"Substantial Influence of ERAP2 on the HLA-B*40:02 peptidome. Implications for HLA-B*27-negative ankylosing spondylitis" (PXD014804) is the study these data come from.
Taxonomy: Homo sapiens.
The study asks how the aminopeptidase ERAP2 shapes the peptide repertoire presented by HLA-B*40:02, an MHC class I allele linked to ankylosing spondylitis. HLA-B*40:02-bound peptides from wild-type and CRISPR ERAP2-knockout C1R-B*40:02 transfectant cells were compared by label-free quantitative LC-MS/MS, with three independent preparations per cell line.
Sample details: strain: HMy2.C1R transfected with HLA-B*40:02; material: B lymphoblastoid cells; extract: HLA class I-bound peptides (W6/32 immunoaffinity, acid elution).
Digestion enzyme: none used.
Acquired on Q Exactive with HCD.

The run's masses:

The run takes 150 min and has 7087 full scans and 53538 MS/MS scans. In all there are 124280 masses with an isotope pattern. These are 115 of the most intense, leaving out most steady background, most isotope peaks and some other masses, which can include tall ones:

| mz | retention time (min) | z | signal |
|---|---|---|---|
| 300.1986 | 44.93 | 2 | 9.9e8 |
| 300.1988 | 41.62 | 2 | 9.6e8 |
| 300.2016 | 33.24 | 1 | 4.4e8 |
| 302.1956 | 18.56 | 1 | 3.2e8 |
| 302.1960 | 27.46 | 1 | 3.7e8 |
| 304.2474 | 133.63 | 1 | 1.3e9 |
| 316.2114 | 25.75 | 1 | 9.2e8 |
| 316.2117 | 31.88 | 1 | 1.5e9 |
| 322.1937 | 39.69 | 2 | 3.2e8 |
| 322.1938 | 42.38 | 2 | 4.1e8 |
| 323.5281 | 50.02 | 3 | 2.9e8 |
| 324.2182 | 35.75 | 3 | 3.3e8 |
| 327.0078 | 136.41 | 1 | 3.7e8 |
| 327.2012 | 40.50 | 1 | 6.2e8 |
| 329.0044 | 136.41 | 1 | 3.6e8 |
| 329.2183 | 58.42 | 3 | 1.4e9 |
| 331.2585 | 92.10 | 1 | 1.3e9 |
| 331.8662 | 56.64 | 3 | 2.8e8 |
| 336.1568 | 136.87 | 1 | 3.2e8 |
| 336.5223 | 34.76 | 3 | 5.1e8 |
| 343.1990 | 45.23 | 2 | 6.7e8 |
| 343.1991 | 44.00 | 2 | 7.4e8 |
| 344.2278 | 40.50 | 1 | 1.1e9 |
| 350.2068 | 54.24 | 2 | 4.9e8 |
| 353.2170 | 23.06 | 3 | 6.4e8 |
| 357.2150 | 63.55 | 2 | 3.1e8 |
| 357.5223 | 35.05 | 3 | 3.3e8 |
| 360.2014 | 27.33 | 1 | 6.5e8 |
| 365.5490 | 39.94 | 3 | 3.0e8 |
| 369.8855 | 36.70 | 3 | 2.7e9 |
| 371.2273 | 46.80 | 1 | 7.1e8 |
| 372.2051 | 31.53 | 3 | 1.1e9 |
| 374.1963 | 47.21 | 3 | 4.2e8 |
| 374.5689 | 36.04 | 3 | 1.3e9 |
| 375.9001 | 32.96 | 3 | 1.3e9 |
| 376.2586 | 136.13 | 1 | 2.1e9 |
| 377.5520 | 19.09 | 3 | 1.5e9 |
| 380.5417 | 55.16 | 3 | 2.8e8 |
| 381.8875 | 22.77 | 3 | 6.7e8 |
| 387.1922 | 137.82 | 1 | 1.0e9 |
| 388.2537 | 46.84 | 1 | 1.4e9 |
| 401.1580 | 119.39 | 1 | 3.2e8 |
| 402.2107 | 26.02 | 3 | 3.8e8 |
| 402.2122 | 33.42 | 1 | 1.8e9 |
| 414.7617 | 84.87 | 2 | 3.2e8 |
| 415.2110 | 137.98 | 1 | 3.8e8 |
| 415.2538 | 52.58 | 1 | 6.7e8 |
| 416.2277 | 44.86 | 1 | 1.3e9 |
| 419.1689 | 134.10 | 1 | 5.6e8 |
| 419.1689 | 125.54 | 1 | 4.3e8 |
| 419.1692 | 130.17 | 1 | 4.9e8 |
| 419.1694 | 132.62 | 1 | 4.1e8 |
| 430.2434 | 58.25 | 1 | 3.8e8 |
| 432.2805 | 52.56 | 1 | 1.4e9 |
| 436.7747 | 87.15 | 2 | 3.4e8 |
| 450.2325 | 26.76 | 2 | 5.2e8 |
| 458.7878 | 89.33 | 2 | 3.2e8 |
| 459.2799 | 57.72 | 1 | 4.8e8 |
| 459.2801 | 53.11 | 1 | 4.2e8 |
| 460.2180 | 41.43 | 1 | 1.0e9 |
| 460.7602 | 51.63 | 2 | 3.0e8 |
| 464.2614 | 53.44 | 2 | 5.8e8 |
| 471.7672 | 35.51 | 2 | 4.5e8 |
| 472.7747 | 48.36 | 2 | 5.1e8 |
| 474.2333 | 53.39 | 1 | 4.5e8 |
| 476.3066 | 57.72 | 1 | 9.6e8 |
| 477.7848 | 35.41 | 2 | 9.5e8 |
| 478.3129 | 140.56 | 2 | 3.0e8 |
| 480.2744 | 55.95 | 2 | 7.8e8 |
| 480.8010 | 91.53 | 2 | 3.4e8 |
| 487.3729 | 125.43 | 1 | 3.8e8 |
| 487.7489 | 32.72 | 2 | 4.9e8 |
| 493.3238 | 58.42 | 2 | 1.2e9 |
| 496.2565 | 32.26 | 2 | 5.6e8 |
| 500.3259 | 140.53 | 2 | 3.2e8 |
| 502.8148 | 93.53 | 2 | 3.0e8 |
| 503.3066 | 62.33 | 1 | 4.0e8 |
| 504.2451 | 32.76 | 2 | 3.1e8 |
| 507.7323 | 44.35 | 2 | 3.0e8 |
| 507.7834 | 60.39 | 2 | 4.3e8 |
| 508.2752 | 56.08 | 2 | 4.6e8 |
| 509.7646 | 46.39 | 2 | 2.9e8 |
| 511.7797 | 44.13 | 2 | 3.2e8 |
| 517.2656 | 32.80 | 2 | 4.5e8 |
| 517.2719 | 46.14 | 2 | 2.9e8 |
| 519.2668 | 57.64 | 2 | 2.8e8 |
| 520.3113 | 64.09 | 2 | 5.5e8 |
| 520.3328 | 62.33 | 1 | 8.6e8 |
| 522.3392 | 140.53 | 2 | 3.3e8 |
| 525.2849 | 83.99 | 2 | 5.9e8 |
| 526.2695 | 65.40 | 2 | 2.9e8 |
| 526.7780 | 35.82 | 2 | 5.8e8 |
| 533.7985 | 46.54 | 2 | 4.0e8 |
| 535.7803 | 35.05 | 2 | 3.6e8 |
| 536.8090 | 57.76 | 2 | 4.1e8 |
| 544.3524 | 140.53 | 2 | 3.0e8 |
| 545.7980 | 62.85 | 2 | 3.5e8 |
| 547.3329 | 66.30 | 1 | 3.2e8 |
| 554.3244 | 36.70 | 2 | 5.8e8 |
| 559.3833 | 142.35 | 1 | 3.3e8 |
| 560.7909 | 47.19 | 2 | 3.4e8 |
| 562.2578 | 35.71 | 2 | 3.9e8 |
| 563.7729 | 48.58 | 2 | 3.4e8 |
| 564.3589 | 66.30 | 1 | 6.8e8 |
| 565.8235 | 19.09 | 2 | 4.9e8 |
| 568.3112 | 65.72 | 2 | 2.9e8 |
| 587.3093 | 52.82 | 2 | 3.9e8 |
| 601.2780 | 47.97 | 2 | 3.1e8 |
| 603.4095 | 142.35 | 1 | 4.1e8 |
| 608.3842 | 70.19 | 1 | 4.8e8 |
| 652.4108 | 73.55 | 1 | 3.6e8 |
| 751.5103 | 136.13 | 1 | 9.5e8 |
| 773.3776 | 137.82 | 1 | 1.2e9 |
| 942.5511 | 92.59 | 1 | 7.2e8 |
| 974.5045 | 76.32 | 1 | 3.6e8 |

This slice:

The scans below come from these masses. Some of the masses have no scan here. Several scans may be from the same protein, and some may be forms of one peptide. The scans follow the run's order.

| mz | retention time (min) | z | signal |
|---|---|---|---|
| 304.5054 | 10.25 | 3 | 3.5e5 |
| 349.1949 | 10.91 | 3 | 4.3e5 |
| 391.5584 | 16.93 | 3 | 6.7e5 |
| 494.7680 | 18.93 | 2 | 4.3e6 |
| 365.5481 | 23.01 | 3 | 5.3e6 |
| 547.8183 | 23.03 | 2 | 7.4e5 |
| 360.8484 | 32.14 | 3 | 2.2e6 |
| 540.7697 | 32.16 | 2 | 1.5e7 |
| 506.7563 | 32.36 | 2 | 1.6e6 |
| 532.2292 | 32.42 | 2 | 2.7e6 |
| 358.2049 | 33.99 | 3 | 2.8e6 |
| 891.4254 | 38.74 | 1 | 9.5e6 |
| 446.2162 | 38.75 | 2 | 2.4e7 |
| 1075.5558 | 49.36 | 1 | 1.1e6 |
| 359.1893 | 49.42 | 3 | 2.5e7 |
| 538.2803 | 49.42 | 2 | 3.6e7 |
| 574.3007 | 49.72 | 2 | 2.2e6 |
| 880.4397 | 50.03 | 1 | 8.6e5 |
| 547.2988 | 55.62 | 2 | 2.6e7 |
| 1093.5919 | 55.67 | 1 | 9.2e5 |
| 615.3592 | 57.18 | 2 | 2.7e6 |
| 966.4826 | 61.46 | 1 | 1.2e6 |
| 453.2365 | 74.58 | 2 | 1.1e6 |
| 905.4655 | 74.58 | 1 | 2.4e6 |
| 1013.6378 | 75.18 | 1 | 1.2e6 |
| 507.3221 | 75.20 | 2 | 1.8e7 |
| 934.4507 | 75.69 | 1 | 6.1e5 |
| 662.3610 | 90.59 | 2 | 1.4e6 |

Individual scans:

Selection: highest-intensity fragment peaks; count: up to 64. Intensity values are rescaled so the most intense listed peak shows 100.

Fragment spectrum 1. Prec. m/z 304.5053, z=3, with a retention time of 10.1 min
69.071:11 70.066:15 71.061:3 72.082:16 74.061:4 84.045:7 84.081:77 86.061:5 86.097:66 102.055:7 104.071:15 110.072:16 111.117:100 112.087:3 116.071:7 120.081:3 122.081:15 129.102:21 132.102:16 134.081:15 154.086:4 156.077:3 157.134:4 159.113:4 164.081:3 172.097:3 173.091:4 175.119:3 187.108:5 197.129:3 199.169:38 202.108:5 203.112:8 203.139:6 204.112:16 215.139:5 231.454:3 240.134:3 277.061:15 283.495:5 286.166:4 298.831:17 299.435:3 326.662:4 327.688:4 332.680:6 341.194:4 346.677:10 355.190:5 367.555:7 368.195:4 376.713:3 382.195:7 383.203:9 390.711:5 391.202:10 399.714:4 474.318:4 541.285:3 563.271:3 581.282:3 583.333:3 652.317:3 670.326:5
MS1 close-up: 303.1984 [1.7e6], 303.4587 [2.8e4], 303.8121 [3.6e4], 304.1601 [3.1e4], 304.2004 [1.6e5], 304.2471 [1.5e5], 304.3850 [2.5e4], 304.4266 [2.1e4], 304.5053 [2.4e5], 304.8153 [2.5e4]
What each peak is:
| m/z | ion |
|---|---|
| 84.05 | E-H2O immonium |
| 84.08 | K-NH3 immonium |
| 86.10 | L/I immonium |
| 102.06 | E immonium |
| 110.07 | H immonium |
| 112.09 | R-NH3 immonium |
| 132.10 | y1 |
| 203.14 | y2 |
| 240.13 | b2-H2O |
| 298.83 | precursor-NH3³⁺ |
| 327.69 | y6²⁺ |
| 346.68 | b6-NH3²⁺ |
| 355.19 | b6²⁺ |
| 382.20 | b7-NH3²⁺ |
| 383.20 | y7-H2O²⁺ |
| 390.71 | b7²⁺ |
| 583.33 | y5 |
Assignment: KEASRHAI 60%
Source protein: Catenin beta-1 (CTNNB1, P35222), if the peptide is right

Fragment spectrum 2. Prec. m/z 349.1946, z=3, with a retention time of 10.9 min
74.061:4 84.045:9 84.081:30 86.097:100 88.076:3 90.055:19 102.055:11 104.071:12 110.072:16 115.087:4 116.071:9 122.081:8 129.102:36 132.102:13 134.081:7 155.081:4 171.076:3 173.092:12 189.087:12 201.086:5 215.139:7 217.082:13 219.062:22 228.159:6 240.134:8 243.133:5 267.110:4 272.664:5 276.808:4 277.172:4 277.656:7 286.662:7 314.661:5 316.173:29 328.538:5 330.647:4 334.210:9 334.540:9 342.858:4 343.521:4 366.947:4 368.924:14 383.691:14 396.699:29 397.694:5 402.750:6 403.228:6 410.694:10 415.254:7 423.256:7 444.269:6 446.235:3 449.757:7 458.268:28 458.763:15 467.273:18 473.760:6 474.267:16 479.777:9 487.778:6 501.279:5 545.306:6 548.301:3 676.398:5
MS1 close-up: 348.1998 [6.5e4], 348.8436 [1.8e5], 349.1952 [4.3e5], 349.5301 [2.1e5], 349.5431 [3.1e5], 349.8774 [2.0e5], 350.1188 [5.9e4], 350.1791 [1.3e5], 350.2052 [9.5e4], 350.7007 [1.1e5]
What each peak is:
| m/z | ion |
|---|---|
| 84.05 | E-H2O immonium |
| 84.08 | K-NH3 immonium |
| 102.06 | E immonium |
| 189.09 | a2 |
| 217.08 | b2 |
| 277.17 | y7³⁺ |
| 277.66 | b5-H2O²⁺ |
| 286.66 | b5²⁺ |
| 343.52 | precursor-NH3³⁺ |
| 403.23 | y3 |
| 415.25 | y7²⁺ |
| 474.27 | y4 |
| 479.78 | y8²⁺ |
| 501.28 | b4 |
| 545.31 | y5 |
Assignment: SERKAAERV 90%
Source protein: NAD-dependent protein deacetylase sirtuin-7 (SIRT7, Q9NRC8)

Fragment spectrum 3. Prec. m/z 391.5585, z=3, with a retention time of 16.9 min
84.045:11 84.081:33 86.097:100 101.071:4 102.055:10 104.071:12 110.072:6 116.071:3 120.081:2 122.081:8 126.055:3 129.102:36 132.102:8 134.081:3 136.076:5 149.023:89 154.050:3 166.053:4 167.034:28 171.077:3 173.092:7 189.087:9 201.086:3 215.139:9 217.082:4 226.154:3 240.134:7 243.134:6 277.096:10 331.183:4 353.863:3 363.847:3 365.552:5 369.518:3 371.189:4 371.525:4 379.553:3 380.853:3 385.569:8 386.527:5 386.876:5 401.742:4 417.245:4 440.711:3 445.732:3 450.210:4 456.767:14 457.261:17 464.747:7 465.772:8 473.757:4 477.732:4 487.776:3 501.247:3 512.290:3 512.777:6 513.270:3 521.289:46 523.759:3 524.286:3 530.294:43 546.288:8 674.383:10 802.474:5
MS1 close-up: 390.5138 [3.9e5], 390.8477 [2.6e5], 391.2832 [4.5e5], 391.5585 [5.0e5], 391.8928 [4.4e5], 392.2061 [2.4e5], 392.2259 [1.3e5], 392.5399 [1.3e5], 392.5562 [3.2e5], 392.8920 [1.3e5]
What each peak is:
| m/z | ion |
|---|---|
| 84.05 | E-H2O immonium |
| 84.08 | K-NH3 immonium |
| 86.10 | L/I immonium |
| 101.07 | Q immonium |
| 102.06 | E immonium |
| 132.10 | y1 |
| 215.14 | a2 |
| 243.13 | b2 |
| 353.86 | y8³⁺ |
| 371.19 | b3 |
| 401.74 | y6²⁺ |
| 417.25 | y3 |
| 456.77 | b7²⁺ |
| 457.26 | y7-NH3²⁺ |
| 465.77 | y7²⁺ |
| 512.78 | b8-NH3²⁺ |
| 521.29 | b8²⁺ |
| 530.29 | y8²⁺ |
| 546.29 | y4 |
| 674.38 | y5 |
| 802.47 | y6 |
Assignment: IEQKKEREL 99%
Source protein: Protein SFI1 homolog (SFI1, A8K8P3)

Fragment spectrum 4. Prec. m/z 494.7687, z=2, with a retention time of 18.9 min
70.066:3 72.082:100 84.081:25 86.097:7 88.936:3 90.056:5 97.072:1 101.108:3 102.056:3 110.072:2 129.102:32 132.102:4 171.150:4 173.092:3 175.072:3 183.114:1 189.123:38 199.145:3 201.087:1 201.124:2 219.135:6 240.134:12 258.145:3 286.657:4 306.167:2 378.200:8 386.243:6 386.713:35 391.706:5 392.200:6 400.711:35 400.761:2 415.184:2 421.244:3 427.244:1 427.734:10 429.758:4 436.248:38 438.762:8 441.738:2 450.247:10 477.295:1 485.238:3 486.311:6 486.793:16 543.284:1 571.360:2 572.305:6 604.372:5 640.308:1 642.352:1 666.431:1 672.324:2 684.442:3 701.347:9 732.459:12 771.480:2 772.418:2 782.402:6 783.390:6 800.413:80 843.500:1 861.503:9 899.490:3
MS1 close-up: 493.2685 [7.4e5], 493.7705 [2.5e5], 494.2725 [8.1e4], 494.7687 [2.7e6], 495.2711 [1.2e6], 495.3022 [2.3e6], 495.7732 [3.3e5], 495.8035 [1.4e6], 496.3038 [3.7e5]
What each peak is:
| m/z | ion |
|---|---|
| 72.08 | V immonium |
| 84.08 | K-NH3 immonium |
| 90.06 | y1 |
| 101.11 | a1 |
| 102.06 | E immonium |
| 171.15 | internal VV-CO |
| 189.12 | y2 |
| 199.15 | internal VV |
| 240.13 | b2-H2O |
| 258.15 | b2 |
| 286.66 | b5²⁺ |
| 386.24 | b3 |
| 391.71 | b7-H2O²⁺ |
| 392.20 | b7-NH3²⁺ |
| 400.71 | b7²⁺ |
| 415.18 | internal ADEV |
| 441.74 | b8-NH3²⁺ |
| 450.25 | b8²⁺ |
| 572.31 | b5 |
| 701.35 | b6 |
| 772.42 | a7 |
| 782.40 | b7-H2O |
| 783.39 | b7-NH3 |
| 800.41 | b7 |
| 899.49 | b8 |
Assignment: KEKADEVVA 99%
Source protein: Probable ATP-dependent RNA helicase DHX37 (DHX37, Q8IY37)
Probably co-isolated: KEKGKISSL (2+, m/z 495.30): y1 132.10, y2 219.14, y3 306.17, b5 571.36, y6 604.37, b6 684.44, y7 732.46, y8 861.50

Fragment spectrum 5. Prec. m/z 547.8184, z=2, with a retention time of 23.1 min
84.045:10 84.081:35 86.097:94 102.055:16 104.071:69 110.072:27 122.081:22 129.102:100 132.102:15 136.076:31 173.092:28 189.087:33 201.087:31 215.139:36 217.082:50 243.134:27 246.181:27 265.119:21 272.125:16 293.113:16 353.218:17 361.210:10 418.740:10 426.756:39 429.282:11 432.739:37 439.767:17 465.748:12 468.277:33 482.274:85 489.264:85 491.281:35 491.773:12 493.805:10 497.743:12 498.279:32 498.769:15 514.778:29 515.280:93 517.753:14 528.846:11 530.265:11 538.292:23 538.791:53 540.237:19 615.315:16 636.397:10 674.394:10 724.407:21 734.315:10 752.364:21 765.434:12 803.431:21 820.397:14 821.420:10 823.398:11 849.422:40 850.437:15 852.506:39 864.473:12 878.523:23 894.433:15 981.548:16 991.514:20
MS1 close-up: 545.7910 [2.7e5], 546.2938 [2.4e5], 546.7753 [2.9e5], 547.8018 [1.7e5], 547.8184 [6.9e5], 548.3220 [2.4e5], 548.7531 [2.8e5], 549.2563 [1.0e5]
What each peak is:
| m/z | ion |
|---|---|
| 84.05 | E-H2O immonium |
| 84.08 | K-NH3 immonium |
| 86.10 | L/I immonium |
| 102.06 | E immonium |
| 110.07 | H immonium |
| 132.10 | y1 |
| 215.14 | a2 |
| 243.13 | b2 |
| 353.22 | b3-H2O |
| 426.76 | y7²⁺ |
| 432.74 | b7²⁺ |
| 482.27 | b8²⁺ |
| 491.28 | y8²⁺ |
| 724.41 | y6 |
| 852.51 | y7 |
| 864.47 | b7 |
| 981.55 | y8 |
Assignment: IEKARHEVL 90%
Source protein: Vigilin (HDLBP, Q00341)

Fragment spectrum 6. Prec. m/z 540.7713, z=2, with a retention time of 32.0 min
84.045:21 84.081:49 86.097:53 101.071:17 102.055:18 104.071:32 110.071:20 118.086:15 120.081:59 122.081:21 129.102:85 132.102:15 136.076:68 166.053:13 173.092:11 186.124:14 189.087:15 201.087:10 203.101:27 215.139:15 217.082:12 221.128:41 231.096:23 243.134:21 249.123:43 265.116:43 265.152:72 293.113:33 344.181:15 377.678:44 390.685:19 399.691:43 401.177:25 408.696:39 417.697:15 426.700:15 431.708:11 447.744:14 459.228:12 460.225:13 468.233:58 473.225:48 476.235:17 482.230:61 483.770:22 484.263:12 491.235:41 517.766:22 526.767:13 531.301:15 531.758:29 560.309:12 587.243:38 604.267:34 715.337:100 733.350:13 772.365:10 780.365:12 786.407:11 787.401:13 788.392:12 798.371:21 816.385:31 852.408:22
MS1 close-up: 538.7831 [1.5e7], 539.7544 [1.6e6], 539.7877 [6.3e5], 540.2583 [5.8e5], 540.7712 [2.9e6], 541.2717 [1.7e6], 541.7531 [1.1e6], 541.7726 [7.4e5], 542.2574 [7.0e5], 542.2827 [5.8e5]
What each peak is:
| m/z | ion |
|---|---|
| 84.05 | E-H2O immonium |
| 84.08 | K-NH3 immonium |
| 102.06 | E immonium |
| 118.09 | y1 |
| 120.08 | F immonium |
| 265.15 | y2 |
| 399.69 | b7-H2O²⁺ |
| 401.18 | b3 |
| 408.70 | b7²⁺ |
| 473.23 | b8-H2O²⁺ |
| 482.23 | b8²⁺ |
| 587.24 | b5 |
| 715.34 | b6 |
| 788.39 | a7 |
| 798.37 | b7-H2O |
| 816.39 | b7 |
Assignment: REDGEKTFV 99%
Source protein: Polycomb protein SUZ12 (SUZ12, Q15022)

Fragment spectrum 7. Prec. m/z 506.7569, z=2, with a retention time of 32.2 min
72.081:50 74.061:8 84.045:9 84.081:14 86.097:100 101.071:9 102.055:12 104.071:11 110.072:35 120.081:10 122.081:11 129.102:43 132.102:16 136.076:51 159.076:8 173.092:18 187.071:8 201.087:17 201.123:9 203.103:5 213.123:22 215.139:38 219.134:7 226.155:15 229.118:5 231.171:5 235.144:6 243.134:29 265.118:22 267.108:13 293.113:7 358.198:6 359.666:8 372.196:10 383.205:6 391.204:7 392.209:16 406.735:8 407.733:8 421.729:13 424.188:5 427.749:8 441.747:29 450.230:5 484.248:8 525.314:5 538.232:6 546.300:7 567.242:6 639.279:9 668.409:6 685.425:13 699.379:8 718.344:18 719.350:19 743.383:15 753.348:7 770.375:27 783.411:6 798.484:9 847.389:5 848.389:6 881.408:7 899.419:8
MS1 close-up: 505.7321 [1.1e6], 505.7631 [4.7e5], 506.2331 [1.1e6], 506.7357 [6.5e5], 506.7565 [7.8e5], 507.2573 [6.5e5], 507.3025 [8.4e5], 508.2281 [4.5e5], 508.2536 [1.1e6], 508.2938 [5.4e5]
What each peak is:
| m/z | ion |
|---|---|
| 74.06 | T immonium |
| 84.05 | E-H2O immonium |
| 86.10 | L/I immonium |
| 101.07 | Q immonium |
| 102.06 | E immonium |
| 110.07 | H immonium |
| 132.10 | y1 |
| 215.14 | a2 |
| 243.13 | b2 |
| 484.25 | y4 |
| 753.35 | y7-NH3 |
| 770.38 | y7 |
| 881.41 | b8 |
| 899.42 | y8 |
Assignment: IETGQHNTL 99%
Source protein: Cytoplasmic dynein 2 heavy chain 1 (DYNC2H1, Q8NCM8)

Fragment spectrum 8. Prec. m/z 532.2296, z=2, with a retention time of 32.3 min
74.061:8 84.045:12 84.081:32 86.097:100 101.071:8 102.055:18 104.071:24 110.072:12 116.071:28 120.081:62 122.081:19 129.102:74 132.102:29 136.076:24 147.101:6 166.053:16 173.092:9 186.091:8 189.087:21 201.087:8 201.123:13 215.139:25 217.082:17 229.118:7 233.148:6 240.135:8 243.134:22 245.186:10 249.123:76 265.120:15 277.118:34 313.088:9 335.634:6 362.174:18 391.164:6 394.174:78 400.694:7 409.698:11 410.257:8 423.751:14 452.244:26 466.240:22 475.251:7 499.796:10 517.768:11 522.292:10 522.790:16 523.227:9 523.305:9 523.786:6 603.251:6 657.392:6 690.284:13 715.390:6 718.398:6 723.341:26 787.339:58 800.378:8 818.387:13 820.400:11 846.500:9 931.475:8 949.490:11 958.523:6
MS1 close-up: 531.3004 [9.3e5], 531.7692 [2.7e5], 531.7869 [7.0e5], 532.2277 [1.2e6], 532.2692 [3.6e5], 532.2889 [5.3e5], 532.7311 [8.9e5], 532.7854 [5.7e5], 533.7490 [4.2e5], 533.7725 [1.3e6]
What each peak is:
| m/z | ion |
|---|---|
| 84.05 | E-H2O immonium |
| 102.06 | E immonium |
| 110.07 | H immonium |
| 120.08 | F immonium |
| 201.12 | y2-CH4SO |
| 249.12 | a2 |
| 265.12 | y2 |
| 277.12 | b2 |
| 362.17 | y7-CH4SO²⁺ |
| 391.16 | b7-H2O²⁺ |
| 394.17 | y7²⁺ |
| 523.23 | precursor-H2O²⁺ |
| 603.25 | y5 |
| 690.28 | y6 |
| 723.34 | y7-CH4SO |
| 787.34 | y7 |
Assignment: FEPSNSHM[+15.9949]V 99%
Source protein: Polycomb protein SUZ12 (SUZ12, Q15022)

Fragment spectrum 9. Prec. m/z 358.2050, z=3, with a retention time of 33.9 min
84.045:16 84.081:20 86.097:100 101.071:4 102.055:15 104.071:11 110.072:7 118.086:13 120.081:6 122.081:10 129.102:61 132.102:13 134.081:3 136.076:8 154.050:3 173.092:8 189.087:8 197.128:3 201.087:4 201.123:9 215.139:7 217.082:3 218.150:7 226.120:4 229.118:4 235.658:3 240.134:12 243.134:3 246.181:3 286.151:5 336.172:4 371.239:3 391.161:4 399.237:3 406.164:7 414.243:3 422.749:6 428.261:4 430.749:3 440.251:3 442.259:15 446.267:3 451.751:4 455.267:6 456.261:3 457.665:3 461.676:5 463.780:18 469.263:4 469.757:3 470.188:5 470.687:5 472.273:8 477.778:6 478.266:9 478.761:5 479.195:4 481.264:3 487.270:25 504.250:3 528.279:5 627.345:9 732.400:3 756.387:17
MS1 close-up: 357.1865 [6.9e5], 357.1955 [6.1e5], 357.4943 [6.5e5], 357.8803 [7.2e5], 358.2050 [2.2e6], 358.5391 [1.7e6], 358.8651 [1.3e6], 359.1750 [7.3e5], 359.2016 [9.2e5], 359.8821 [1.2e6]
What each peak is:
| m/z | ion |
|---|---|
| 84.05 | E-H2O immonium |
| 84.08 | K-NH3 immonium |
| 86.10 | L/I immonium |
| 102.06 | E immonium |
| 201.12 | a2 |
| 218.15 | y2 |
| 229.12 | b2 |
| 399.24 | internal ERL |
| 422.75 | y7²⁺ |
| 478.27 | y8-H2O²⁺ |
| 478.76 | y8-NH3²⁺ |
| 487.27 | y8²⁺ |
| 528.28 | internal ERLE |
| 627.35 | b5 |
Assignment: VERLEVEKA 98%
Source protein: Vigilin (HDLBP, Q00341)

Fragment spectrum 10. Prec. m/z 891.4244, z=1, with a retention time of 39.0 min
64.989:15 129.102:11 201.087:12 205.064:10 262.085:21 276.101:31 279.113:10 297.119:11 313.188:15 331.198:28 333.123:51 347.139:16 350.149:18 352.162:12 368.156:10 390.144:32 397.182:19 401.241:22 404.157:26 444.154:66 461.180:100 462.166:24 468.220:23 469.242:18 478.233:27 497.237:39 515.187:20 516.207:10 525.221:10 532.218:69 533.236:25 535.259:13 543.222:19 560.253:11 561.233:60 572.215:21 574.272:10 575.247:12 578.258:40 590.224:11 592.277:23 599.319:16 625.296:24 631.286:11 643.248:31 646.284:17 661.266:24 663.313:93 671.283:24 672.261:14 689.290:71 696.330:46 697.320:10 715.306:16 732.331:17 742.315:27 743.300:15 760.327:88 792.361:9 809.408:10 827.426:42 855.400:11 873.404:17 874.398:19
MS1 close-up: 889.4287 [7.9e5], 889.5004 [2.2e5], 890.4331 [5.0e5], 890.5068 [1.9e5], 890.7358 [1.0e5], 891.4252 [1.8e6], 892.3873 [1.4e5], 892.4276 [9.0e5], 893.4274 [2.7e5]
What each peak is:
| m/z | ion |
|---|---|
| 262.09 | internal GGM[+15.9949] |
| 313.19 | y3-H2O |
| 331.20 | y3 |
| 333.12 | internal GM[+15.9949]Q |
| 347.14 | internal M[+15.9949]QA |
| 390.14 | internal GGM[+15.9949]Q |
| 404.16 | internal GM[+15.9949]QA |
| 478.23 | y4 |
| 497.24 | b6-CH4SO |
| 533.24 | a6 |
| 535.26 | y5 |
| 543.22 | b6-H2O |
| 561.23 | b6 |
| 575.25 | y6-NH3 |
| 592.28 | y6 |
| 599.32 | y7-CH4SO |
| 625.30 | b7-CH4SO |
| 646.28 | y7-NH3 |
| 663.31 | y7 |
| 671.28 | b7-H2O |
| 672.26 | b7-NH3 |
| 689.29 | b7 |
| 696.33 | b8-CH4SO |
| 732.33 | a8 |
| 742.32 | b8-H2O |
| 743.30 | b8-NH3 |
| 760.33 | b8 |
| 792.36 | y8 |
| 827.43 | precursor-CH4SO |
| 873.40 | precursor-H2O |
| 874.40 | precursor-NH3 |
Assignment: VEAGGM[+15.9949]QAL 99%
Source protein: Catenin beta-1 (CTNNB1, P35222) (or a close relative)

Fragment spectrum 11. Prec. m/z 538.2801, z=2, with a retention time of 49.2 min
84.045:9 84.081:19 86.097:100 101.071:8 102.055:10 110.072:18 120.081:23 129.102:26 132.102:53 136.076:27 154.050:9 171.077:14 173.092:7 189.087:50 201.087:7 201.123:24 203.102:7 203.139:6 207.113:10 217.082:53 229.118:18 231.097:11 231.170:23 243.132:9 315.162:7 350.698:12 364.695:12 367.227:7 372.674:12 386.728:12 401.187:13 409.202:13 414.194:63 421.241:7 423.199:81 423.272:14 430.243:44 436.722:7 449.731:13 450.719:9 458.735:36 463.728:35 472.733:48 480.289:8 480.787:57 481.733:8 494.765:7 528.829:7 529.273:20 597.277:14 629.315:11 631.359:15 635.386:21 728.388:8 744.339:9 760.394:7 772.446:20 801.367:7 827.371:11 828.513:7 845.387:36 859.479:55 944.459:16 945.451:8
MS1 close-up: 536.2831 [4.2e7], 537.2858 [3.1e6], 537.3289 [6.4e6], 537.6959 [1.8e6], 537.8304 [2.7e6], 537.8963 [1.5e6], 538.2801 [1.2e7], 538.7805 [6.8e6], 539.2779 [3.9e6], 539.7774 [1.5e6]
What each peak is:
| m/z | ion |
|---|---|
| 84.05 | E-H2O immonium |
| 86.10 | L/I immonium |
| 102.06 | E immonium |
| 110.07 | H immonium |
| 120.08 | F immonium |
| 132.10 | y1 |
| 189.09 | a2 |
| 201.12 | internal TV |
| 217.08 | b2 |
| 231.17 | y2 |
| 372.67 | b6²⁺ |
| 386.73 | y6²⁺ |
| 414.19 | b7-H2O²⁺ |
| 421.24 | y7-H2O²⁺ |
| 423.20 | b7²⁺ |
| 430.24 | y7²⁺ |
| 463.73 | b8-H2O²⁺ |
| 472.73 | b8²⁺ |
| 494.77 | y8²⁺ |
| 529.27 | precursor-H2O²⁺ |
| 597.28 | b5 |
| 635.39 | y5 |
| 744.34 | b6 |
| 772.45 | y6 |
| 845.39 | b7 |
| 859.48 | y7 |
| 944.46 | b8 |
Assignment: SESHRFTVL 99%
Source protein: Phosphatidylinositol-3,5-bisphosphate 3-phosphatase MTMR6 (MTMR6, Q9Y217)

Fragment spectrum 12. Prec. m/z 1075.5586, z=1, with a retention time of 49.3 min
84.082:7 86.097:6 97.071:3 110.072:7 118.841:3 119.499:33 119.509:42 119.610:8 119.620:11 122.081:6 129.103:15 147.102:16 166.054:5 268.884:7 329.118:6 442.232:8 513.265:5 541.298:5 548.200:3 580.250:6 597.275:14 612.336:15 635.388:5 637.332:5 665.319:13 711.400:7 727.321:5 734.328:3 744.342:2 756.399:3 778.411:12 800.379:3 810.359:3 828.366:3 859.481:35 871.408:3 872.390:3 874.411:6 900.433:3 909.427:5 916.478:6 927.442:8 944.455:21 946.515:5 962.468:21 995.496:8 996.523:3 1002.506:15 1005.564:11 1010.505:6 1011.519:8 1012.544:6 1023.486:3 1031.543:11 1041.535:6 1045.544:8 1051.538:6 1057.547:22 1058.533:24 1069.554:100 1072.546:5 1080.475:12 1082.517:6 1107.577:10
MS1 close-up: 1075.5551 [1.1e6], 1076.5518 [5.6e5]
Same neutral mass as scan 11, at another charge and at about the same time. Shared peaks include scan 11's b5, b6, b8, y5 and y7.
What each peak is:
| m/z | ion |
|---|---|
| 86.10 | L/I immonium |
| 110.07 | H immonium |
| 580.25 | b5-NH3 |
| 597.28 | b5 |
| 635.39 | y5 |
| 727.32 | b6-NH3 |
| 744.34 | b6 |
| 828.37 | b7-NH3 |
| 859.48 | y7 |
| 944.46 | b8 |
| 1057.55 | precursor-H2O |
| 1058.53 | precursor-NH3 |
Assignment: SESHRFTVL 99%
Source protein: Phosphatidylinositol-3,5-bisphosphate 3-phosphatase MTMR6 (MTMR6, Q9Y217)

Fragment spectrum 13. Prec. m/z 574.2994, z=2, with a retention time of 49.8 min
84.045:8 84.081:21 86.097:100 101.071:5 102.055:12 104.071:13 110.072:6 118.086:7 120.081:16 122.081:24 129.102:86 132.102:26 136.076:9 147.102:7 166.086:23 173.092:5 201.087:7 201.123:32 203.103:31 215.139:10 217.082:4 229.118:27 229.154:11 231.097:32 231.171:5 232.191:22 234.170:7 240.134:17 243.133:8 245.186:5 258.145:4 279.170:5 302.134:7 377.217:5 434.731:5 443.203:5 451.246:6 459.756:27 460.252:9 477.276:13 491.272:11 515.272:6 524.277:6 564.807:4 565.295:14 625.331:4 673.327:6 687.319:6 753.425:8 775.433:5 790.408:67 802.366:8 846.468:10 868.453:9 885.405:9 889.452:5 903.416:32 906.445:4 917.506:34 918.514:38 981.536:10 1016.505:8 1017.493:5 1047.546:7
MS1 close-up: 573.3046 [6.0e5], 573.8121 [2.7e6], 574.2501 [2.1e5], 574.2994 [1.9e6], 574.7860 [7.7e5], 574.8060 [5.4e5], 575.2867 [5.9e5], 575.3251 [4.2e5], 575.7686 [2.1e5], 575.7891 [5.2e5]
What each peak is:
| m/z | ion |
|---|---|
| 84.05 | E-H2O immonium |
| 86.10 | L/I immonium |
| 102.06 | E immonium |
| 132.10 | y1 |
| 203.10 | a2 |
| 231.10 | b2 |
| 245.19 | y2 |
| 302.13 | b3 |
| 443.20 | b9-H2O²⁺ |
| 565.30 | precursor-H2O²⁺ |
| 775.43 | y7 |
| 802.37 | b8 |
| 846.47 | y8 |
| 885.41 | b9-H2O |
| 903.42 | b9 |
| 917.51 | y9 |
| 918.51 | y9 iso1 |
| 1016.51 | b10 |
Assignment: TEAASRADTIL 95%
Source protein: NAD-dependent protein deacetylase sirtuin-7 (SIRT7, Q9NRC8)

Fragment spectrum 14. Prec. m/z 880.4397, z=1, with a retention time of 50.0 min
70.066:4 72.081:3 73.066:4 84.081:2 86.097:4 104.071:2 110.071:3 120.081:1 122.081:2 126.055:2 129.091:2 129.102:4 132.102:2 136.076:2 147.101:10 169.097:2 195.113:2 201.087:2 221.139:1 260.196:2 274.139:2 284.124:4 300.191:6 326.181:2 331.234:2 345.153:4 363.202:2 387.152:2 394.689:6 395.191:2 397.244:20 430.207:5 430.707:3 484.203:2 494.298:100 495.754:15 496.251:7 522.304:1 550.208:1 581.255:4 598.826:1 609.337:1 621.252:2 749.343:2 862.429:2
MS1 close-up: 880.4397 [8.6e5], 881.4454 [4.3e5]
What each peak is:
| m/z | ion |
|---|---|
| 70.07 | P immonium |
| 86.10 | L/I immonium |
| 132.10 | y1 |
| 169.10 | internal PA |
| 195.11 | internal PP |
| 201.09 | b2 |
| 284.12 | internal GEP |
| 300.19 | y3 |
| 363.20 | internal PPPA |
| 387.15 | b4 |
| 397.24 | y4 |
| 484.20 | b5 |
| 494.30 | y5 |
| 581.26 | b6 |
| 749.34 | b8 |
| 862.43 | precursor-H2O |
Assignment: AEGEPPPAL 99%
Source protein: Sialic acid-binding Ig-like lectin 15 (SIGLEC15, Q6ZMC9)

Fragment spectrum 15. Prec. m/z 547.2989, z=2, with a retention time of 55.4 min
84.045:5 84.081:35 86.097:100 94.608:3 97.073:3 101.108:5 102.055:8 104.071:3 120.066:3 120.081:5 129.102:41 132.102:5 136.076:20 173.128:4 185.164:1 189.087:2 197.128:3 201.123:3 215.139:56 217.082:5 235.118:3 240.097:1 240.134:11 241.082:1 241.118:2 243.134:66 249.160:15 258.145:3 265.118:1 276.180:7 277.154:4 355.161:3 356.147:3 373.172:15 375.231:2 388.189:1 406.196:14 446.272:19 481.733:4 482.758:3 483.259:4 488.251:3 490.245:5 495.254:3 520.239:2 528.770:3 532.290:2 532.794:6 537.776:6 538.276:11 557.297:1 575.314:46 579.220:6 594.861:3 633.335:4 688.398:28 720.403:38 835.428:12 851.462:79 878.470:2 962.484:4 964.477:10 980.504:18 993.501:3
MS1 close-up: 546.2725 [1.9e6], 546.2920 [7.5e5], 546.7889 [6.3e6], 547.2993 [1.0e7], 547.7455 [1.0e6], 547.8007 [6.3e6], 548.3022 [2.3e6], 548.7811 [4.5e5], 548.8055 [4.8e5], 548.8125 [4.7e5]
What each peak is:
| m/z | ion |
|---|---|
| 84.05 | E-H2O immonium |
| 86.10 | L/I immonium |
| 102.06 | y1-H2O |
| 120.07 | y1 |
| 136.08 | Y immonium |
| 201.12 | y2-H2O |
| 215.14 | a2 |
| 243.13 | b2 |
| 249.16 | internal YI-CO |
| 277.15 | internal YI |
| 375.23 | y3 |
| 388.19 | b3-H2O |
| 406.20 | b3 |
| 446.27 | y4 |
| 575.31 | y5 |
| 688.40 | y6 |
| 851.46 | y7 |
| 980.50 | y8 |
Assignment: IEYIEARVT 99%
Source protein: Protein BRICK1 (BRK1, Q8WUW1)

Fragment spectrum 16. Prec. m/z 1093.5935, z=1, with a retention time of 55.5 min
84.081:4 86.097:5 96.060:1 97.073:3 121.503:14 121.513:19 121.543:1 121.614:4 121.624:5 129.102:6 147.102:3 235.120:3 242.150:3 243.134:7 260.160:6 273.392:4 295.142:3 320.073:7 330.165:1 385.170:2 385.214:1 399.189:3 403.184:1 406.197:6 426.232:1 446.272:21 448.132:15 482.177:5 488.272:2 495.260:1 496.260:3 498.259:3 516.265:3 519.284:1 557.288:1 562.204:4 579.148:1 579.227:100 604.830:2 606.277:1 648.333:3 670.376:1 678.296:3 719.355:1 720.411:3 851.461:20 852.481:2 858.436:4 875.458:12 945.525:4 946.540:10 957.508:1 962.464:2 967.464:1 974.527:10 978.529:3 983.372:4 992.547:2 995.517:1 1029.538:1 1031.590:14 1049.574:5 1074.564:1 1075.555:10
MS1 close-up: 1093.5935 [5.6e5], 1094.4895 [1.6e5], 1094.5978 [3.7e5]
The same neutral mass as scan 15, at another charge and at about the same time. Shared peaks include that scan's b2, b3, y4 and y7.
What each peak is:
| m/z | ion |
|---|---|
| 86.10 | L/I immonium |
| 243.13 | b2 |
| 406.20 | b3 |
| 446.27 | y4 |
| 519.28 | b4 |
| 719.36 | b6 |
| 851.46 | y7 |
| 858.44 | b7-NH3 |
| 875.46 | b7 |
| 946.54 | a8 |
| 957.51 | b8-NH3 |
| 974.53 | b8 |
Assignment: IEYIEARVT 99%
Source protein: Protein BRICK1 (BRK1, Q8WUW1)

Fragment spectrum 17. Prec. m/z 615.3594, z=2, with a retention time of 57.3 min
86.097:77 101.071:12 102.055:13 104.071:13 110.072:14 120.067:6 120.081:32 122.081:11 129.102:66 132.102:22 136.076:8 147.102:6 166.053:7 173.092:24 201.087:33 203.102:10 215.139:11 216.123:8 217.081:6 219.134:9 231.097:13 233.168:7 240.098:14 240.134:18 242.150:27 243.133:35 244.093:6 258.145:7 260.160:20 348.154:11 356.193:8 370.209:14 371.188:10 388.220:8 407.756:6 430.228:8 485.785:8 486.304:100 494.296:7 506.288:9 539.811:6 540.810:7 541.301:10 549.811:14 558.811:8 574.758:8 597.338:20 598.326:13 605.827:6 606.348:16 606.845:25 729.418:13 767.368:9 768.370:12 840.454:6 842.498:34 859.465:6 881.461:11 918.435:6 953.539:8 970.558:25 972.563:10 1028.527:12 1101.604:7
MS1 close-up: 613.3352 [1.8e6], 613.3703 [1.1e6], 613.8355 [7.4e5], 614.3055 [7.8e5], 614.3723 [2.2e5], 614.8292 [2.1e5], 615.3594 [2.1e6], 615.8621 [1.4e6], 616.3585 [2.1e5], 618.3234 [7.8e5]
What each peak is:
| m/z | ion |
|---|---|
| 86.10 | L/I immonium |
| 101.07 | Q immonium |
| 102.06 | E immonium |
| 132.10 | y1 |
| 240.13 | b2-H2O |
| 242.15 | y2-H2O |
| 243.13 | y2-NH3 |
| 258.15 | b2 |
| 260.16 | y2 |
| 370.21 | y3-H2O |
| 388.22 | y3 |
| 485.79 | b8²⁺ |
| 540.81 | b9-H2O²⁺ |
| 541.30 | b9-NH3²⁺ |
| 549.81 | b9²⁺ |
| 598.33 | b5-H2O |
| 606.35 | precursor-H2O²⁺ |
| 606.85 | precursor-NH3²⁺ |
| 729.42 | b6 |
| 842.50 | b7 |
| 953.54 | b8-NH3 |
| 970.56 | b8 |
Assignment: KEKETLIQQL 99%
Source protein: Kinesin-like protein KIF20B (KIF20B, Q96Q89)

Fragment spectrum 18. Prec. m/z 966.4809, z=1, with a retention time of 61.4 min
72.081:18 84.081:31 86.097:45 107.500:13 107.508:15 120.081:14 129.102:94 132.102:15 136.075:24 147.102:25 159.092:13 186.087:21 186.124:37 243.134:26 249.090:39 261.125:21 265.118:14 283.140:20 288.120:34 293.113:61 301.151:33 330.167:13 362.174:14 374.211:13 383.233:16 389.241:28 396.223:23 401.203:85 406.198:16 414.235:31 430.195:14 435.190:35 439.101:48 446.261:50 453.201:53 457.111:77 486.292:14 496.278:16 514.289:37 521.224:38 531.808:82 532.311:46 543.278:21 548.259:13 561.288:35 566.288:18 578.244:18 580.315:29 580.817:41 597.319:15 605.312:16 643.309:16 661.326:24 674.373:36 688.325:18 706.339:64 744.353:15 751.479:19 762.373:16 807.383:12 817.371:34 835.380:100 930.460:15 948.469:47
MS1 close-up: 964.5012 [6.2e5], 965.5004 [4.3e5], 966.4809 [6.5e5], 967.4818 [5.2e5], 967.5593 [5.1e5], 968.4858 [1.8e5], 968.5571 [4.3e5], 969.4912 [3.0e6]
What each peak is:
| m/z | ion |
|---|---|
| 84.08 | K-NH3 immonium |
| 86.10 | L/I immonium |
| 132.10 | y1 |
| 136.08 | Y immonium |
| 243.13 | y2-H2O |
| 265.12 | a2 |
| 293.11 | b2 |
| 301.15 | internal DGK |
| 389.24 | y3 |
| 406.20 | b3 |
| 414.24 | internal LDGK |
| 430.20 | internal DGKE |
| 446.26 | y4 |
| 521.22 | b4 |
| 543.28 | y5-H2O |
| 561.29 | y5 |
| 578.24 | b5 |
| 674.37 | y6 |
| 688.33 | b6-H2O |
| 706.34 | b6 |
| 807.38 | a7 |
| 817.37 | b7-H2O |
| 835.38 | b7 |
| 948.47 | precursor-H2O |
Assignment: YELDGKEL 99%
Source protein: Serine/arginine-rich splicing factor 5 (SRSF5, Q13243)

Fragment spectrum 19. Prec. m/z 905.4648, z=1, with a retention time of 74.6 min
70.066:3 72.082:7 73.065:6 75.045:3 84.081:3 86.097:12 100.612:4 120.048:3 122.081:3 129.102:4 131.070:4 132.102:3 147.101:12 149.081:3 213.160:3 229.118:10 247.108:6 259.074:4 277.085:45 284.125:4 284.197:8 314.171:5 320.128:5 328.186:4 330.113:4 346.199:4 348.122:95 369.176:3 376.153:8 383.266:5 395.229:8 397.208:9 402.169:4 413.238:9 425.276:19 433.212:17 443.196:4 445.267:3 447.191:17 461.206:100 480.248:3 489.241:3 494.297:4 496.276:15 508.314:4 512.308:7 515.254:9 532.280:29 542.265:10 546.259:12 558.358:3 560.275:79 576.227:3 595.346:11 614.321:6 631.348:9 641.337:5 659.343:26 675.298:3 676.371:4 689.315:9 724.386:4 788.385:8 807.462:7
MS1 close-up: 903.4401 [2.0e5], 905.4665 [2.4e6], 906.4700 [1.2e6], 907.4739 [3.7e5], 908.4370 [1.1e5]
What each peak is:
| m/z | ion |
|---|---|
| 72.08 | V immonium |
| 86.10 | L/I immonium |
| 120.05 | a1 |
| 213.16 | internal LV |
| 229.12 | y2-H2O |
| 277.09 | b2 |
| 284.13 | b3-CH4SO |
| 284.20 | internal ALV |
| 314.17 | internal EAL |
| 320.13 | a3 |
| 328.19 | y3-H2O |
| 346.20 | y3 |
| 348.12 | b3 |
| 383.27 | internal ALVV |
| 397.21 | b4-CH4SO |
| 413.24 | internal EALV |
| 433.21 | a4 |
| 443.20 | b4-H2O |
| 445.27 | y4 |
| 461.21 | b4 |
| 496.28 | b5-CH4SO |
| 532.28 | a5 |
| 542.27 | b5-H2O |
| 560.28 | b5 |
| 595.35 | b6-CH4SO |
| 631.35 | a6 |
| 641.34 | b6-H2O |
| 659.34 | b6 |
| 724.39 | b7-CH4SO |
| 788.39 | b7 |
Assignment: M[+15.9949]EALVVEV 99%
Source protein: ATP-dependent RNA helicase A (DHX9, Q08211)

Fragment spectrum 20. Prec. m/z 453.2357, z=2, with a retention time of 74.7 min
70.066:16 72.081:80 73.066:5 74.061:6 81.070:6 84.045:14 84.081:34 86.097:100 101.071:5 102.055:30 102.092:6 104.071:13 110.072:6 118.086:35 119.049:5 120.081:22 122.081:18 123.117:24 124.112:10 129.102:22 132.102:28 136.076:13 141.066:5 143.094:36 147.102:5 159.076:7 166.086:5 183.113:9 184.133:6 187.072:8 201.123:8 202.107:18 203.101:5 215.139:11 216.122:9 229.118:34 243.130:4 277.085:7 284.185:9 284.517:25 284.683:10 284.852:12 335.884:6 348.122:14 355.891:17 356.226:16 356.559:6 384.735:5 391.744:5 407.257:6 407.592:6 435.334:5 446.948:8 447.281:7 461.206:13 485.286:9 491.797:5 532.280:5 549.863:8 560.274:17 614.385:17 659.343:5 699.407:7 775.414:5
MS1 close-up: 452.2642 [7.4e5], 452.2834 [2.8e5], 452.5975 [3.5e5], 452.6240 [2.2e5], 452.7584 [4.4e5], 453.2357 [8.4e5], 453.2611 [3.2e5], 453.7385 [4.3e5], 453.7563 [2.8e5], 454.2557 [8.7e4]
The same neutral mass as scan 19, at another charge and at about the same time. Shared peaks include that scan's b2, b3, b4, b5 and b6.
What each peak is:
| m/z | ion |
|---|---|
| 72.08 | V immonium |
| 84.05 | E-H2O immonium |
| 86.10 | L/I immonium |
| 102.06 | E immonium |
| 118.09 | y1 |
| 229.12 | y2-H2O |
| 277.09 | b2 |
| 348.12 | b3 |
| 461.21 | b4 |
| 532.28 | a5 |
| 560.27 | b5 |
| 659.34 | b6 |
Assignment: M[+15.9949]EALVVEV 99%
Source protein: ATP-dependent RNA helicase A (DHX9, Q08211)

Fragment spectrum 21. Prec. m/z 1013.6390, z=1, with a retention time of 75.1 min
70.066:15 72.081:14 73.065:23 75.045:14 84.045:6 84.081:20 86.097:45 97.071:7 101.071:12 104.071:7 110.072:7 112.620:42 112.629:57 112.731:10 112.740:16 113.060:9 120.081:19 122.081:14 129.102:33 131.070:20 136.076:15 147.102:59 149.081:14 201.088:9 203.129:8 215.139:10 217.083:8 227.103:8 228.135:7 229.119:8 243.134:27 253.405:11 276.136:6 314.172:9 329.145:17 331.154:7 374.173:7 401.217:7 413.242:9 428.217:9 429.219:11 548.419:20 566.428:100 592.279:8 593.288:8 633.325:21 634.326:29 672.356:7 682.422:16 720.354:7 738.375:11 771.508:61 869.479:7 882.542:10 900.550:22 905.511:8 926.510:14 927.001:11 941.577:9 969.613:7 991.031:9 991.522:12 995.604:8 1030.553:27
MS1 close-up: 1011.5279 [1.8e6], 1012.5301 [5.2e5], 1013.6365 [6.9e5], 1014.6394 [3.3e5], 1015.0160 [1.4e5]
What each peak is:
| m/z | ion |
|---|---|
| 72.08 | V immonium |
| 84.05 | E-H2O immonium |
| 86.10 | L/I immonium |
| 215.14 | a2 |
| 243.13 | b2 |
| 314.17 | b3 |
| 682.42 | b6 |
| 771.51 | y7 |
| 882.54 | b8 |
| 900.55 | y8 |
Assignment: IEALVRTVL 99%
Source protein: Catenin beta-1 (CTNNB1, P35222)

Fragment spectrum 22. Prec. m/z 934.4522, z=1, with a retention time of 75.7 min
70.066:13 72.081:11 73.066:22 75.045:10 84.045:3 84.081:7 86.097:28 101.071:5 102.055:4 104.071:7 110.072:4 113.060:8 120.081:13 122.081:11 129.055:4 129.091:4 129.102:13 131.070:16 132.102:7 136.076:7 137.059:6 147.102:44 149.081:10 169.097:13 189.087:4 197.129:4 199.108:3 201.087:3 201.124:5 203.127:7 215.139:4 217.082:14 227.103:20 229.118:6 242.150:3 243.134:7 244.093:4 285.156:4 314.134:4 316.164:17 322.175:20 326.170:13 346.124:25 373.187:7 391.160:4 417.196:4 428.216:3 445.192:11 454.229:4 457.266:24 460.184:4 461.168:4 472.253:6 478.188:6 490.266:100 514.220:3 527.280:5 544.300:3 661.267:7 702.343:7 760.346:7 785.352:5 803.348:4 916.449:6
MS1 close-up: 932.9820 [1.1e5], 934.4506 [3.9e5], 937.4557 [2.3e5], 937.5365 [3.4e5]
What each peak is:
| m/z | ion |
|---|---|
| 70.07 | P immonium |
| 72.08 | V immonium |
| 84.05 | E-H2O immonium |
| 102.06 | E immonium |
| 120.08 | F immonium |
| 189.09 | a2 |
| 217.08 | b2 |
| 316.16 | internal PAF |
| 322.18 | y3 |
| 326.17 | internal EVP |
| 346.12 | b3 |
| 373.19 | internal PAFG |
| 417.20 | a4 |
| 445.19 | b4 |
| 490.27 | y5 |
| 760.35 | b7 |
Assignment: SEEVPAFGV 99%
Source protein: ATP-dependent RNA helicase A (DHX9, Q08211)

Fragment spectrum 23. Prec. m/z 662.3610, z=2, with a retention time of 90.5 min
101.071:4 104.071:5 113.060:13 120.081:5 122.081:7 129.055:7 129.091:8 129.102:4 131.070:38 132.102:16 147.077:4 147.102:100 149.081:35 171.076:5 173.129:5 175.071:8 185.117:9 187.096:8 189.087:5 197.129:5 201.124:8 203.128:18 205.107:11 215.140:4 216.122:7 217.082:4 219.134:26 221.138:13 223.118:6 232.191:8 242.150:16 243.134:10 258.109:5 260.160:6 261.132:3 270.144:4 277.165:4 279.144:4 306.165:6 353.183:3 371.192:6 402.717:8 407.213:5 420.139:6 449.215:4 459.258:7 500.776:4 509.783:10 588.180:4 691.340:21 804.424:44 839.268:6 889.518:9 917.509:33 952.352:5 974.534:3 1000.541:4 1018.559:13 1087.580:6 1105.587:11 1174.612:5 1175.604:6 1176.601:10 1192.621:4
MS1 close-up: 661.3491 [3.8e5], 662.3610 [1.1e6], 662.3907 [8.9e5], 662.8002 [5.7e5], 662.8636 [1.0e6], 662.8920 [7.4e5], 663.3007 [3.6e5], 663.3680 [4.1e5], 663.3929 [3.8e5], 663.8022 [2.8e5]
What each peak is:
| m/z | ion |
|---|---|
| 132.10 | y1 |
| 201.12 | y2-H2O |
| 219.13 | y2 |
| 306.17 | y3 |
| 402.72 | b6²⁺ |
| 407.21 | y4 |
| 449.22 | b3 |
| 459.26 | b7²⁺ |
| 500.78 | b8-H2O²⁺ |
| 509.78 | b8²⁺ |
| 691.34 | b5 |
| 804.42 | b6 |
| 889.52 | a7 |
| 917.51 | b7 |
| 1000.54 | b8-H2O |
| 1018.56 | b8 |
| 1087.58 | b9-H2O |
| 1105.59 | b9 |
| 1174.61 | b10-H2O |
| 1175.60 | b10-NH3 |
| 1192.62 | b10 |
Assignment: REYIEIITSSI 99%
Source protein: Protein BRICK1 (BRK1, Q8WUW1)

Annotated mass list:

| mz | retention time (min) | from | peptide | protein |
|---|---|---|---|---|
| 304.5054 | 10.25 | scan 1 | KEASRHAI (uncertain) | CTNNB1, if the peptide is right |
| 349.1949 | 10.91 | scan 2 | SERKAAERV | SIRT7 |
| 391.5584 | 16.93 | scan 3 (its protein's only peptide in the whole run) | IEQKKEREL | SFI1 (rests on one peptide) |
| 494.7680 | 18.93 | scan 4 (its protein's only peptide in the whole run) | KEKADEVVA | DHX37 (rests on one peptide) |
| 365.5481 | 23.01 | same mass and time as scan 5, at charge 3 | IEKARHEVL | HDLBP |
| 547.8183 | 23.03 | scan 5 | IEKARHEVL | HDLBP |
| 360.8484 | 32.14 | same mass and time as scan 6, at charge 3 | REDGEKTFV | SUZ12 |
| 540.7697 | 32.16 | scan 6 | REDGEKTFV | SUZ12 |
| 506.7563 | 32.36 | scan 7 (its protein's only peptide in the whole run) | IETGQHNTL | DYNC2H1 (rests on one peptide) |
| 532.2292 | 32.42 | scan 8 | FEPSNSHM[+15.9949]V | SUZ12 |
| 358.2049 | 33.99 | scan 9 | VERLEVEKA | HDLBP |
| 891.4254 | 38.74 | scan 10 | VEAGGM[+15.9949]QAL | CTNNB1 (or a close relative) |
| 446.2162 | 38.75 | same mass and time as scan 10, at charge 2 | VEAGGM[+15.9949]QAL | CTNNB1 (or a close relative) |
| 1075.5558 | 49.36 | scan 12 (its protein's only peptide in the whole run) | SESHRFTVL | MTMR6 (rests on one peptide) |
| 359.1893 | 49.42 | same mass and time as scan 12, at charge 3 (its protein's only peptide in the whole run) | SESHRFTVL | MTMR6 (rests on one peptide) |
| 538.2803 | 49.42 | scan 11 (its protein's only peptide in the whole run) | SESHRFTVL | MTMR6 (rests on one peptide) |
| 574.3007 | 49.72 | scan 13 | TEAASRADTIL | SIRT7 |
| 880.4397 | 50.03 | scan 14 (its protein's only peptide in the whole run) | AEGEPPPAL | SIGLEC15 (rests on one peptide) |
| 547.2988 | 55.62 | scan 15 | IEYIEARVT | BRK1 |
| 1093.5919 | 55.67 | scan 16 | IEYIEARVT | BRK1 |
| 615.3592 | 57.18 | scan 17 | KEKETLIQQL | KIF20B |
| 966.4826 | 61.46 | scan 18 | YELDGKEL | SRSF5 |
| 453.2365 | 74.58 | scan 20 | M[+15.9949]EALVVEV | DHX9 |
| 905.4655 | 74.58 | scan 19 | M[+15.9949]EALVVEV | DHX9 |
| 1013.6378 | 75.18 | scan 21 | IEALVRTVL | CTNNB1 |
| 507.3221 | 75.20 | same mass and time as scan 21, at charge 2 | IEALVRTVL | CTNNB1 |
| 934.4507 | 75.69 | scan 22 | SEEVPAFGV | DHX9 |
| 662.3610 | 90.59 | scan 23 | REYIEIITSSI | BRK1 |

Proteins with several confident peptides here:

- Scans 2 and 13: 2 peptides of NAD-dependent protein deacetylase sirtuin-7 (SIRT7, Q9NRC8). These scans cover residues 9-17 and 255-265 of its 400 residues.
- Scans 5 and 9: 2 peptides of Vigilin (HDLBP, Q00341). These scans cover residues 205-213 and 224-232 of its 1268 residues.
- Scans 6 and 8: 2 peptides of Polycomb protein SUZ12 (SUZ12, Q15022). These scans cover residues 237-245 and 288-296 of its 739 residues.
- Scans 10 and 21: 2 peptides of Catenin beta-1 (CTNNB1, P35222). These scans cover residues 358-366 and 444-452 of its 781 residues. 1 of the peptides could also come from a close relative. Scan 1 may belong here too.
- Scans 15, 16 and 23: 2 peptides of Protein BRICK1 (BRK1, Q8WUW1). These scans cover residues 19-29 and 61-69 of its 75 residues.
- Scans 19, 20 and 22: 2 peptides of ATP-dependent RNA helicase A (DHX9, Q08211). These scans cover residues 77-85 and 1107-1114 of its 1270 residues.